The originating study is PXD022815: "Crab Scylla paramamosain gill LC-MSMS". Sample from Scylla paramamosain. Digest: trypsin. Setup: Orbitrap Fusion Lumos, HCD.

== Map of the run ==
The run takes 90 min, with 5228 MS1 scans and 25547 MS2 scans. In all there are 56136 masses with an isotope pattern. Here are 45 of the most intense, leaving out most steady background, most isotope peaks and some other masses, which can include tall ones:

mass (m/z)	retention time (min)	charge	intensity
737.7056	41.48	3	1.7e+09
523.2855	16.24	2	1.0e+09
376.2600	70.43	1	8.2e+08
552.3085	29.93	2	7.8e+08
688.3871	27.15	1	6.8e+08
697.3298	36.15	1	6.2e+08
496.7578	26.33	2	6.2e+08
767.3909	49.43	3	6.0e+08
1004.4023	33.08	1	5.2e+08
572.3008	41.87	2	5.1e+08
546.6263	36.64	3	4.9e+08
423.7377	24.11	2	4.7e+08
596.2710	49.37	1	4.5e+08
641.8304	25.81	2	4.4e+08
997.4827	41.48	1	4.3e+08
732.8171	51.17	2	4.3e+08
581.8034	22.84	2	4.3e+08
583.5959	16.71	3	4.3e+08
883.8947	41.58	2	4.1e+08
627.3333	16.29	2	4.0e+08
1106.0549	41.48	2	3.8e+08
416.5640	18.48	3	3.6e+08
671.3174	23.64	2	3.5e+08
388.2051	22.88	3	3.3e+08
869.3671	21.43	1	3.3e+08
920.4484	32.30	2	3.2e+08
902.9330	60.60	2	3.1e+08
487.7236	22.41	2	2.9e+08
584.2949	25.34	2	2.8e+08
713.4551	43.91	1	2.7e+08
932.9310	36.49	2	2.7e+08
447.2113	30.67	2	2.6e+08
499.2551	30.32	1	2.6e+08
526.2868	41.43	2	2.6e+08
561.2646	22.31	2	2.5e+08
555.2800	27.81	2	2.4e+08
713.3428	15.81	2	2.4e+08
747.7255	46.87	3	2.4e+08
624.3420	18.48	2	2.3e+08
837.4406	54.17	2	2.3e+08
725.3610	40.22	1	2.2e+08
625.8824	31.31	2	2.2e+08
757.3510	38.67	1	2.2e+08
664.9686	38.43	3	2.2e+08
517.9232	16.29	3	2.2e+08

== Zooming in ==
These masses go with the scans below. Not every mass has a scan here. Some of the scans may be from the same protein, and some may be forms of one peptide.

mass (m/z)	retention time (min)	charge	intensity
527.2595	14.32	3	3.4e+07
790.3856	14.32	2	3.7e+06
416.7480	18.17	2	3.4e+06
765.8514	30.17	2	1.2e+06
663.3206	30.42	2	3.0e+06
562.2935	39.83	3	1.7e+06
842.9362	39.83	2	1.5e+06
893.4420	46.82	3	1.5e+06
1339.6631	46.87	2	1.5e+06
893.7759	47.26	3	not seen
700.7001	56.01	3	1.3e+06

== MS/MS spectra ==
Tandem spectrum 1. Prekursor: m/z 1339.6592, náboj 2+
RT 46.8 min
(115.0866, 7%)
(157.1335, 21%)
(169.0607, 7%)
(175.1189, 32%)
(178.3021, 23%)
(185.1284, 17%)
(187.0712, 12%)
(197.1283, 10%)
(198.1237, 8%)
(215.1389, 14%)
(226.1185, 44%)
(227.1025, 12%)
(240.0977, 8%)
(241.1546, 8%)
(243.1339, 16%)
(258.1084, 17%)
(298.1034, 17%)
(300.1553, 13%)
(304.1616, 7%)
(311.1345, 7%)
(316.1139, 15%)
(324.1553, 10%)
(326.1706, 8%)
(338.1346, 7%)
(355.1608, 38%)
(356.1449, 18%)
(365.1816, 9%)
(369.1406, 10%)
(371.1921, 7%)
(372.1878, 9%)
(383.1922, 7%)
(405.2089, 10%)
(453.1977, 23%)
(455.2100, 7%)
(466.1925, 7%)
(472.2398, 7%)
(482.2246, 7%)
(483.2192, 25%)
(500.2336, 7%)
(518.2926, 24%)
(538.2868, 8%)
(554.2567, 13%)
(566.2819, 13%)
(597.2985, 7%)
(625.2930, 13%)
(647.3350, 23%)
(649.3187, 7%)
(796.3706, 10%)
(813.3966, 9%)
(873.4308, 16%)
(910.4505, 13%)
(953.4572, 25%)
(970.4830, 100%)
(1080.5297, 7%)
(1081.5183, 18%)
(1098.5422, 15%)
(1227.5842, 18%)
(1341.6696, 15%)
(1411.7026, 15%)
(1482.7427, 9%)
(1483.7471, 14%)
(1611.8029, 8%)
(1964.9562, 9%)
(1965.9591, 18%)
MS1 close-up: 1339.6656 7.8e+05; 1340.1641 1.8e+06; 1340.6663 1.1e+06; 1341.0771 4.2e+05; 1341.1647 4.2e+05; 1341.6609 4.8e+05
Candidate: ALEGELTPQEQAAIEQPPEELTER
Posterior probability: 99%
From: Microtubule-actin cross-linking factor 1 (O3P69_011965, A0AAW0SK90)
Assignments: 157.1335 = a2, 169.0607 = EG-H2O internal, 175.1189 = y1, 185.1284 = b2, 187.0712 = EG internal, 197.1283 = LT-H2O internal, 198.1237 = PQ-CO internal, 215.1389 = LT internal, 226.1185 = PQ internal, 227.1025 = PE internal, 240.0977 = QE-H2O internal, 243.1339 = LE internal, 258.1084 = QE internal, 298.1034 = EGE-H2O internal, 300.1553 = LEG internal, 304.1616 = y2, 316.1139 = EGE internal, 324.1553 = PPE internal, 338.1346 = PEE-H2O internal, 355.1608 = PQE internal, 356.1449 = PEE internal, 371.1921 = b4, 405.2089 = y3, 453.1977 = PPEE internal, 472.2398 = a5, 482.2246 = b5-H2O, 483.2192 = PQEQ internal, 500.2336 = b5, 518.2926 = y4, 554.2567 = PQEQA internal, 566.2819 = PPEEL internal, 625.2930 = PQEQAA internal, 647.3350 = y5, 873.4308 = y7, 953.4572 = y8-NH3, 970.4830 = y8, 1080.5297 = y9-H2O, 1081.5183 = y9-NH3, 1098.5422 = y9, 1227.5842 = y10, 1411.7026 = y12, 1482.7427 = y13, 1483.7471 = y13 isotope, 1964.9562 = y17, 1965.9591 = y17 isotope

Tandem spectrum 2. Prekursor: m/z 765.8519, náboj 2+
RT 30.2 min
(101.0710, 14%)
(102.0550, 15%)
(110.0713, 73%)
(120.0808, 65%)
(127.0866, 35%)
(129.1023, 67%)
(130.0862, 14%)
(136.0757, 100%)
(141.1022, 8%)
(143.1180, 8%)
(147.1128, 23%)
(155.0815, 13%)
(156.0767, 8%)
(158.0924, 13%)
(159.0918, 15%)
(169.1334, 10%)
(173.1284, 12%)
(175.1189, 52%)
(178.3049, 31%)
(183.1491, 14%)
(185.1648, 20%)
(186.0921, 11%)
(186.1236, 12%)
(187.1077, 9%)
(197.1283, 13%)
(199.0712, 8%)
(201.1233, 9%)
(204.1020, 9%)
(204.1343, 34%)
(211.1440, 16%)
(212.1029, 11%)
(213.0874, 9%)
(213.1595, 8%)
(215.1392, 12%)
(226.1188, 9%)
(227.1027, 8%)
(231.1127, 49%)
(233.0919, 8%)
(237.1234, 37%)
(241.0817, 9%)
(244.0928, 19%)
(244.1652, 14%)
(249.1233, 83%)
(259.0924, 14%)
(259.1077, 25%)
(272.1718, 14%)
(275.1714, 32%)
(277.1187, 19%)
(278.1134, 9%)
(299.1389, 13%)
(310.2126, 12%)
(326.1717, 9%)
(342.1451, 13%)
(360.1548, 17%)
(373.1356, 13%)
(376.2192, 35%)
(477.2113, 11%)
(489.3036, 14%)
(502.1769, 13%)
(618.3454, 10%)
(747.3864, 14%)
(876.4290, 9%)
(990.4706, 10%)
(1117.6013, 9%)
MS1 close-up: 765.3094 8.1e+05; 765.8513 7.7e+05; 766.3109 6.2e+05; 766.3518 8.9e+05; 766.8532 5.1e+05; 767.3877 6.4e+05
Candidate: EFTYNEEELTAGK
Posterior probability: 99%
From: V-type proton ATPase subunit C (O3P69_009993, A0AAW0SPP5)
Assignments: 102.0550 = a1, 120.0808 = imm F, 129.1023 = y1-H2O, 130.0862 = y1-NH3, 136.0757 = imm Y, 147.1128 = y1, 186.1236 = y2-H2O, 187.1077 = y2-NH3, 204.1343 = y2, 249.1233 = a2, 259.1077 = b2-H2O, 275.1714 = y3, 277.1187 = b2, 360.1548 = b3-H2O, 373.1356 = NEE internal, 376.2192 = y4, 489.3036 = y5, 502.1769 = NEEE internal, 618.3454 = y6, 747.3864 = y7, 876.4290 = y8, 990.4706 = y9

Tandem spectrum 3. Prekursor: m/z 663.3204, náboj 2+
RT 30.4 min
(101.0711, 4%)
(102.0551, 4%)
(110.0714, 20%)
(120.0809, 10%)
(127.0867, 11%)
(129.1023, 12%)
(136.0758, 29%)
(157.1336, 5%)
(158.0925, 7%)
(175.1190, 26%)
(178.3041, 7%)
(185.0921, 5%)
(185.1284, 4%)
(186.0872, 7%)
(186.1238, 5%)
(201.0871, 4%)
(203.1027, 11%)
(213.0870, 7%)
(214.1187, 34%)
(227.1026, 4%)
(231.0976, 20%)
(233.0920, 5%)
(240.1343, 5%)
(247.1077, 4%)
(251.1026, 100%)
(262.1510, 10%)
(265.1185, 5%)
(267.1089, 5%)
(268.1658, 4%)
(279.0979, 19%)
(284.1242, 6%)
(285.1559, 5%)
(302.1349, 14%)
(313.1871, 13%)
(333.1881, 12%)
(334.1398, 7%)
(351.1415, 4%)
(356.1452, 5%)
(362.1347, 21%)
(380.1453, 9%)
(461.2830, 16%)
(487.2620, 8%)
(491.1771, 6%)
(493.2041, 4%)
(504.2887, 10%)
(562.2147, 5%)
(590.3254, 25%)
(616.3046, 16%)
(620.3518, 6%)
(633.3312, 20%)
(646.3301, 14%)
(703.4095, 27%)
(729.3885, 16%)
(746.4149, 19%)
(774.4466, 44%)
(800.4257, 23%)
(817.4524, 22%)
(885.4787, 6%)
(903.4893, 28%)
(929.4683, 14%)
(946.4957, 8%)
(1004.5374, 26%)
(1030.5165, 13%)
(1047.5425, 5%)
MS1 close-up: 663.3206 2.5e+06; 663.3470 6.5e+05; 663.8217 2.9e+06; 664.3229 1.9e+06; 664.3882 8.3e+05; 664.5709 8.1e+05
Candidate: DYTEAIEK[Carbamyl]ASR
Posterior probability: 90%
From: Microtubule-actin cross-linking factor 1 (O3P69_011965, A0AAW0SK90)
Assignments: 102.0551 = imm E, 136.0758 = imm Y, 157.1336 = AI-CO internal, 158.0925 = y1-NH3, 175.1190 = y1, 185.1284 = AI internal, 201.0871 = EA internal, 203.1027 = TE-CO internal, 213.0870 = TE-H2O internal, 231.0976 = TE internal, 247.1077 = YT-H2O internal, 251.1026 = a2, 262.1510 = y2, 265.1185 = YT internal, 279.0979 = b2, 284.1242 = TEA-H2O internal, 302.1349 = TEA internal, 333.1881 = y3, 362.1347 = b3-H2O, 380.1453 = b3, 487.2620 = y4-NH3, 491.1771 = b4-H2O, 504.2887 = y4, 562.2147 = b5-H2O, 616.3046 = y5-NH3, 633.3312 = y5, 729.3885 = y6-NH3, 746.4149 = y6, 800.4257 = y7-NH3, 817.4524 = y7, 929.4683 = y8-NH3, 946.4957 = y8, 1030.5165 = y9-NH3, 1047.5425 = y9

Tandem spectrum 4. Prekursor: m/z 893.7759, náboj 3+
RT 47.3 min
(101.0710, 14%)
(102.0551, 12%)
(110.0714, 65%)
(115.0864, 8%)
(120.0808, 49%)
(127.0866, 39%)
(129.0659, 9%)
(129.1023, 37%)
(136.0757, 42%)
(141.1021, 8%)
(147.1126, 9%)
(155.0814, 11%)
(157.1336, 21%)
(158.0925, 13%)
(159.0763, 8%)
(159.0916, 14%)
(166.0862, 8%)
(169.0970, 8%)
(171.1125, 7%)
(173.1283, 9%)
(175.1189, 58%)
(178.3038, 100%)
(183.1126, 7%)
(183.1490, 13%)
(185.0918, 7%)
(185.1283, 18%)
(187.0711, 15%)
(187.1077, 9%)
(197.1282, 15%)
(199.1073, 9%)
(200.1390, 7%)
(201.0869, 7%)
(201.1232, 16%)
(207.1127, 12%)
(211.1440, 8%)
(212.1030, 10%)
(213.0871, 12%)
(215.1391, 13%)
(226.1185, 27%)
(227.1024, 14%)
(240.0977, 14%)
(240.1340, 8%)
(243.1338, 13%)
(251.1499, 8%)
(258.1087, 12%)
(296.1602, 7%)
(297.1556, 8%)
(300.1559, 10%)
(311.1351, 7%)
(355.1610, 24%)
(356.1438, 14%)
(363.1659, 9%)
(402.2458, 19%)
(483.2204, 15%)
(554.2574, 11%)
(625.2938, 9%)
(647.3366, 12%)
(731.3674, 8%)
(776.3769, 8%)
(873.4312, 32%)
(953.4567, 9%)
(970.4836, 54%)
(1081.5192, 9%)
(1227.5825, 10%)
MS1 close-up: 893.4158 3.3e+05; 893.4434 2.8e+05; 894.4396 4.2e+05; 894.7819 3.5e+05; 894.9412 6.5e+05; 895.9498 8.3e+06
Candidate: ALEGELTPQEQAAIEQPPEELTER with an M+1 precursor
Posterior probability: 90%
From: Microtubule-actin cross-linking factor 1 (O3P69_011965, A0AAW0SK90)
Assignments: 101.0710 = imm Q, 102.0551 = imm E, 157.1336 = a2, 158.0925 = y1-NH3, 175.1189 = y1, 185.1283 = b2, 296.1602 = b3-H2O, 300.1559 = LEG internal, 355.1610 = PQE internal, 356.1438 = PEE internal, 483.2204 = PQEQ internal, 554.2574 = PQEQA internal, 625.2938 = PQEQAA internal, 647.3366 = y5, 776.3769 = y6, 873.4312 = y7, 953.4567 = y8-NH3, 970.4836 = y8, 1081.5192 = y9-NH3, 1227.5825 = y10

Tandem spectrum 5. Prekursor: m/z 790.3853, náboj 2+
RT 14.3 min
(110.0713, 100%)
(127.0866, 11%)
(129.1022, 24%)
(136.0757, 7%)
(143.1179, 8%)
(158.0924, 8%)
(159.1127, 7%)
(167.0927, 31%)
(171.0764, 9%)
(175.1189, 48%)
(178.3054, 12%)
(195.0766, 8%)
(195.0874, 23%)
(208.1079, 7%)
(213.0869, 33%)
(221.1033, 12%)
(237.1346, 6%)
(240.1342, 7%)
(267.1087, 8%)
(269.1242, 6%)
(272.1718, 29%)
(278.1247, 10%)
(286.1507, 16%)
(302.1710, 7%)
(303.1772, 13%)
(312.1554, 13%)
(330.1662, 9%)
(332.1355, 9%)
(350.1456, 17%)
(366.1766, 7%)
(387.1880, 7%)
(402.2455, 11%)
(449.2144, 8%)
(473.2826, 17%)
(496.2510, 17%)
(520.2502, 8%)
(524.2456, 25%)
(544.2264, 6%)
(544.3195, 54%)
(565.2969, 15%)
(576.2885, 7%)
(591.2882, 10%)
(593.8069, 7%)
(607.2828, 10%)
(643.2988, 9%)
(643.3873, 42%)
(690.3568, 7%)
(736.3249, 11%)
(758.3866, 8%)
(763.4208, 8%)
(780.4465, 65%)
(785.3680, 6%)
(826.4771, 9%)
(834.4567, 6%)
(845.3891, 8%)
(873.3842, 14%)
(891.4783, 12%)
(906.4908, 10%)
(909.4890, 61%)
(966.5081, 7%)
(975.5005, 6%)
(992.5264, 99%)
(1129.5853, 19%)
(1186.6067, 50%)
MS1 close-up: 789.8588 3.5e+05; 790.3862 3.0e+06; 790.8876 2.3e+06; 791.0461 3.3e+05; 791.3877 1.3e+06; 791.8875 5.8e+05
Candidate: [Acetyl]-TSVGHM[Oxidation]EHVAAVQR
Posterior probability: 99%
From: Vacuolar proton pump subunit B (O3P69_012362, A0A168SAB3)
Assignments: 110.0713 = imm H, 158.0924 = y1-NH3, 167.0927 = GH-CO internal, 175.1189 = y1, 195.0874 = GH internal, 213.0869 = b2-H2O, 237.1346 = HV internal, 267.1087 = EH internal, 286.1507 = y2-NH3, 302.1710 = a3, 303.1772 = y2, 312.1554 = b3-H2O, 330.1662 = b3, 366.1766 = EHV internal, 387.1880 = b4, 402.2455 = y3, 473.2826 = y4, 496.2510 = a5, 520.2502 = y9-NH3++, 524.2456 = b5, 544.3195 = y5, 607.2828 = b6-CH4SO, 643.3873 = y6, 736.3249 = b7-CH4SO, 758.3866 = p-CH4SO++, 763.4208 = y7-NH3, 780.4465 = y7, 873.3842 = b8-CH4SO, 891.4783 = y8-H2O, 909.4890 = y8, 992.5264 = y9-CH4SO, 1129.5853 = y10-CH4SO, 1186.6067 = y11-CH4SO

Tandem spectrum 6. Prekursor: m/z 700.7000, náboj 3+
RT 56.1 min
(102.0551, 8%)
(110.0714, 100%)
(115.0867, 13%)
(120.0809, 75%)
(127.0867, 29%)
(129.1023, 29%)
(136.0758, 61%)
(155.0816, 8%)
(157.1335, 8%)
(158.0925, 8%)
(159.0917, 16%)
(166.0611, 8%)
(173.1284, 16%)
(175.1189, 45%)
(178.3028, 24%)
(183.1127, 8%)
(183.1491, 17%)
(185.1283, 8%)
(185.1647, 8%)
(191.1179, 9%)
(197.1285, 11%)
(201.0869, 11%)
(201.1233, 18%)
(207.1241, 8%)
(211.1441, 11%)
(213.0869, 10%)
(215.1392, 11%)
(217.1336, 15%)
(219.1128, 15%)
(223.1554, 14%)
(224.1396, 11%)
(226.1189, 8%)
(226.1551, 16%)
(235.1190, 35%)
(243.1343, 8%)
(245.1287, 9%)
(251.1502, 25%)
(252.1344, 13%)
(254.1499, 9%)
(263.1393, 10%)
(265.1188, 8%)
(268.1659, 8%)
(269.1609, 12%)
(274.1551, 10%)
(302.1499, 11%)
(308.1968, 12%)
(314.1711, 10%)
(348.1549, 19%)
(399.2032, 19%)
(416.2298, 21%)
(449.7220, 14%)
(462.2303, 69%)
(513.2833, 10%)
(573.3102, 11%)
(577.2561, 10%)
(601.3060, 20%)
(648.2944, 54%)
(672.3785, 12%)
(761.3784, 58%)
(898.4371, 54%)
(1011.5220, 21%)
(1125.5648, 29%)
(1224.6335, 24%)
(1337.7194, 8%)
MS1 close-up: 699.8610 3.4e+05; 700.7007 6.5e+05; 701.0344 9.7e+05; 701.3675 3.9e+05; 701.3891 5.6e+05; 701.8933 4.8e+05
Candidate: FPK[Carbamyl]FAEIVNLHLADGTER
Posterior probability: 90%
From: Vacuolar proton pump subunit B (O3P69_012362, A0A168SAB3)
Assignments: 102.0551 = imm E, 110.0714 = imm H, 120.0809 = imm F, 157.1335 = LA-CO internal, 158.0925 = y1-NH3, 175.1189 = y1, 185.1283 = LA internal, 191.1179 = FA-CO internal, 201.0869 = AE internal, 215.1392 = EI-CO internal, 217.1336 = a2, 219.1128 = FA internal, 223.1554 = LH-CO internal, 243.1343 = EI internal, 245.1287 = b2, 251.1502 = LH internal, 269.1609 = PK[Carbamyl] internal, 314.1711 = AEI internal, 348.1549 = FAE internal, 399.2032 = b3-NH3, 416.2298 = b3, 449.7220 = y8++, 462.2303 = y4, 577.2561 = y5, 648.2944 = y6, 761.3784 = y7, 898.4371 = y8, 1011.5220 = y9, 1125.5648 = y10, 1224.6335 = y11, 1337.7194 = y12

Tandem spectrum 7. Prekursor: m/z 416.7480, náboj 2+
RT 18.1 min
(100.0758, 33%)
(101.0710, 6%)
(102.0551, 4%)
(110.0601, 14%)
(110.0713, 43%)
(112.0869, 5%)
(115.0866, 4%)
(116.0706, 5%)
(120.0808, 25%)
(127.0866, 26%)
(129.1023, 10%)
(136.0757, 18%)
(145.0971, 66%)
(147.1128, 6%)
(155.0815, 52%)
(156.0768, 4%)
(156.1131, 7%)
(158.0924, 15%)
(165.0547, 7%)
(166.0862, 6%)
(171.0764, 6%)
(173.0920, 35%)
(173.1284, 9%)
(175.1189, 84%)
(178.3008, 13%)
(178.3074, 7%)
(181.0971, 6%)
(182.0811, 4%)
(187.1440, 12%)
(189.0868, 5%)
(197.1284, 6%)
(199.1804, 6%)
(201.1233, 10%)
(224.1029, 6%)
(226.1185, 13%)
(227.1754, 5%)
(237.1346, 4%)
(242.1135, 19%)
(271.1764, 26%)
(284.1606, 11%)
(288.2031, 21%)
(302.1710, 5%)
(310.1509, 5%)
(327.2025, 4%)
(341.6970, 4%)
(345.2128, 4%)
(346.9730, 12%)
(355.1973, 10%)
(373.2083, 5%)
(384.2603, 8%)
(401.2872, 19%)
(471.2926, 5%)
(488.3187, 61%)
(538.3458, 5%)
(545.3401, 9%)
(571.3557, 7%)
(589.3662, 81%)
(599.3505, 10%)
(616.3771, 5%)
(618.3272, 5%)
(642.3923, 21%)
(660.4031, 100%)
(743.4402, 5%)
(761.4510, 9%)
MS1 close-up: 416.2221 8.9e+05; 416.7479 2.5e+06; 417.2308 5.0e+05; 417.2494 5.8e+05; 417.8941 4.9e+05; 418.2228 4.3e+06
Candidate: ATATSLLR
Posterior probability: 99%
From: Microtubule-actin cross-linking factor 1 (O3P69_011965, A0AAW0SK90)
Assignments: 112.0869 = imm R-NH3, 145.0971 = a2, 155.0815 = b2-H2O, 158.0924 = y1-NH3, 171.0764 = TS-H2O internal, 173.0920 = b2, 173.1284 = SL-CO internal, 175.1189 = y1, 189.0868 = TS internal, 199.1804 = LL-CO internal, 201.1233 = SL internal, 226.1185 = b3-H2O, 227.1754 = LL internal, 271.1764 = y2-NH3, 284.1606 = TSL-H2O internal, 288.2031 = y2, 302.1710 = TSL internal, 373.2083 = ATSL internal, 384.2603 = y3-NH3, 401.2872 = y3, 471.2926 = y4-NH3, 488.3187 = y4, 571.3557 = y5-H2O, 589.3662 = y5, 642.3923 = y6-H2O, 660.4031 = y6, 743.4402 = y7-H2O, 761.4510 = y7

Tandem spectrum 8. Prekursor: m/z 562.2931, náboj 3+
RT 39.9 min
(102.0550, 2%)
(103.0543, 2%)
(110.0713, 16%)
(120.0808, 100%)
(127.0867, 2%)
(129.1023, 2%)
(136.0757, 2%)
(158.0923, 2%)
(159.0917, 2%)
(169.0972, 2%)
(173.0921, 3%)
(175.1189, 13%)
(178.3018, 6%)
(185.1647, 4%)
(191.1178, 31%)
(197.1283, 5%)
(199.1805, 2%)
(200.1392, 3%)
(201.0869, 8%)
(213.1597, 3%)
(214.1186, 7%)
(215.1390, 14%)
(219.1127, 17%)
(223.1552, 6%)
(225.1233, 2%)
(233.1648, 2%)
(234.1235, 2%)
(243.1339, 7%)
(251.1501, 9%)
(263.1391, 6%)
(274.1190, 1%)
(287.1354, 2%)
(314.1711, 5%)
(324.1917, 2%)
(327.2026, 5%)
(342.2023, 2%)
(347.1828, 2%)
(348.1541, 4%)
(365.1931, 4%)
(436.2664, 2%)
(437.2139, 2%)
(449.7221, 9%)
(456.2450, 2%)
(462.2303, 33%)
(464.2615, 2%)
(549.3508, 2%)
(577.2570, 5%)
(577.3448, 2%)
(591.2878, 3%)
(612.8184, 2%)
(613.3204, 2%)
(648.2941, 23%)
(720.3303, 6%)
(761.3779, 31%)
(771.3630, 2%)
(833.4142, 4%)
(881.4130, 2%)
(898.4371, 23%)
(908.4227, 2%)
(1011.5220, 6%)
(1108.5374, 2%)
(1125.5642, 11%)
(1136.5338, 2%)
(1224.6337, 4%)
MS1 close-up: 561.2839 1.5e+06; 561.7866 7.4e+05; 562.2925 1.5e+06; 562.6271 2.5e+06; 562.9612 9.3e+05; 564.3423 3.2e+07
Relative to scan 6, this peptide measures about 415.22 Da lighter. Shared peaks include scan 6's y5, y6, y7, y8, y8++, y9, y10 and y11.
Candidate: FAEIVNLHLADGTER
Posterior probability: 99%
From: Vacuolar proton pump subunit B (O3P69_012362, A0A168SAB3)
Assignments: 102.0550 = imm E, 110.0713 = imm H, 120.0808 = imm F, 158.0923 = y1-NH3, 173.0921 = AE-CO internal, 175.1189 = y1, 185.1647 = IV-CO internal, 191.1178 = a2, 201.0869 = AE internal, 213.1597 = IV internal, 214.1186 = VN internal, 215.1390 = EI-CO internal, 219.1127 = b2, 223.1552 = LH-CO internal, 225.1233 = EI-H2O internal, 243.1339 = EI internal, 251.1501 = LH internal, 287.1354 = y2-NH3, 314.1711 = AEI internal, 324.1917 = EIV-H2O internal, 327.2026 = IVN internal, 342.2023 = EIV internal, 348.1541 = b3, 365.1931 = NLH internal, 437.2139 = HLAD internal, 449.7221 = y8++, 456.2450 = EIVN internal, 462.2303 = y4, 464.2615 = VNLH internal, 577.2570 = y5, 612.8184 = y11++, 613.3204 = y11++ isotope, 648.2941 = y6, 761.3779 = y7, 881.4130 = y8-NH3, 898.4371 = y8, 1011.5220 = y9, 1108.5374 = y10-NH3, 1125.5642 = y10, 1224.6337 = y11

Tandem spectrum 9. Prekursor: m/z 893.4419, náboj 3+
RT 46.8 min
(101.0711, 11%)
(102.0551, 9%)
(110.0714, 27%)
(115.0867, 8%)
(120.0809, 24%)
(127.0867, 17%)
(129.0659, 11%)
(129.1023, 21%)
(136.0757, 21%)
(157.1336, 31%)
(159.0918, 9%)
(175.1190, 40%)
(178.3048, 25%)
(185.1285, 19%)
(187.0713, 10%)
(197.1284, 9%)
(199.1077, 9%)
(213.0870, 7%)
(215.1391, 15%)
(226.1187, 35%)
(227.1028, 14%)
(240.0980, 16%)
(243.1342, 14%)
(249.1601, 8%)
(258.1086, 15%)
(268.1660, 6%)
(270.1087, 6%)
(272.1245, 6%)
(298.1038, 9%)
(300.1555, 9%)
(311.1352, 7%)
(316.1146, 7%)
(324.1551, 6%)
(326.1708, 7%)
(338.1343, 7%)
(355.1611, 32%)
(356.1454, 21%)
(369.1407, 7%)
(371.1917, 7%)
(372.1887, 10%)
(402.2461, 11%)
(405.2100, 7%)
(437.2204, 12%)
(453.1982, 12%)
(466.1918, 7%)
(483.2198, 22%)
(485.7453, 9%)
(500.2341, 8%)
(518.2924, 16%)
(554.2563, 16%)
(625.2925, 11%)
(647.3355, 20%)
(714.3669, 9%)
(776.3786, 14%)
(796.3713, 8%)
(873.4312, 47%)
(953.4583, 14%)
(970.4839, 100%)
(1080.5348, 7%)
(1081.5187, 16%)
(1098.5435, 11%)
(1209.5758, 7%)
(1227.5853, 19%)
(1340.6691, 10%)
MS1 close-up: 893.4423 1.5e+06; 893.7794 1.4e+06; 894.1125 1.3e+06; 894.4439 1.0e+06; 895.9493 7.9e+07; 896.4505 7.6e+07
Same neutral mass as scan 1, in a different charge state and at about the same time. Shared peaks include that scan's y1, y3, y4, y5, y7, y8, y9 and y10.
Candidate: ALEGELTPQEQAAIEQPPEELTER
Posterior probability: 99%
From: Microtubule-actin cross-linking factor 1 (O3P69_011965, A0AAW0SK90)
Assignments: 101.0711 = imm Q, 102.0551 = imm E, 157.1336 = a2, 175.1190 = y1, 185.1285 = b2, 187.0713 = EG internal, 197.1284 = LT-H2O internal, 199.1077 = TP internal, 215.1391 = LT internal, 226.1187 = PQ internal, 227.1028 = PE internal, 240.0980 = QE-H2O internal, 243.1342 = LE internal, 258.1086 = QE internal, 298.1038 = EGE-H2O internal, 300.1555 = LEG internal, 316.1146 = EGE internal, 324.1551 = PPE internal, 338.1343 = PEE-H2O internal, 355.1611 = PQE internal, 356.1454 = PEE internal, 371.1917 = b4, 405.2100 = y3, 437.2204 = y7++, 453.1982 = PPEE internal, 483.2198 = PQEQ internal, 485.7453 = y8++, 500.2341 = b5, 518.2924 = y4, 554.2563 = PQEQA internal, 625.2925 = PQEQAA internal, 647.3355 = y5, 714.3669 = b7, 776.3786 = y6, 873.4312 = y7, 953.4583 = y8-NH3, 970.4839 = y8, 1080.5348 = y9-H2O, 1081.5187 = y9-NH3, 1098.5435 = y9, 1209.5758 = y10-H2O, 1227.5853 = y10, 1340.6691 = y11

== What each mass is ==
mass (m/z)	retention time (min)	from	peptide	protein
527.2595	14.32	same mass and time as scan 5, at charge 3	[Acetyl]-TSVGHM[Oxidation]EHVAAVQR	Vacuolar proton pump subunit B (A0A168SAB3)
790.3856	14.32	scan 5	[Acetyl]-TSVGHM[Oxidation]EHVAAVQR	Vacuolar proton pump subunit B (A0A168SAB3)
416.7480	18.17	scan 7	ATATSLLR	Microtubule-actin cross-linking factor 1 (A0AAW0SK90)
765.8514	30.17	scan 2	EFTYNEEELTAGK	V-type proton ATPase subunit C (A0AAW0SPP5)
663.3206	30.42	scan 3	DYTEAIEK[Carbamyl]ASR	Microtubule-actin cross-linking factor 1 (A0AAW0SK90)
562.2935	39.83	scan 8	FAEIVNLHLADGTER	Vacuolar proton pump subunit B (A0A168SAB3)
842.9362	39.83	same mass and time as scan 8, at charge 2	FAEIVNLHLADGTER	Vacuolar proton pump subunit B (A0A168SAB3)
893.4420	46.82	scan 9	ALEGELTPQEQAAIEQPPEELTER	Microtubule-actin cross-linking factor 1 (A0AAW0SK90)
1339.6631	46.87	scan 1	ALEGELTPQEQAAIEQPPEELTER	Microtubule-actin cross-linking factor 1 (A0AAW0SK90)
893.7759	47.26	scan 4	ALEGELTPQEQAAIEQPPEELTER with an M+1 precursor	Microtubule-actin cross-linking factor 1 (A0AAW0SK90)
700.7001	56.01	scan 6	FPK[Carbamyl]FAEIVNLHLADGTER	Vacuolar proton pump subunit B (A0A168SAB3)

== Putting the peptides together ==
- Scans 1, 3, 4, 7 and 9: 3 peptides of Microtubule-actin cross-linking factor 1 (O3P69_011965, A0AAW0SK90). These scans cover residues 4606-4616 and 4650-4681 of its 4751 residues.
- Scans 5, 6 and 8: 3 peptides of Vacuolar proton pump subunit B (O3P69_012362, A0A168SAB3). These scans cover residues 2-15 and 43-60 of its 489 residues.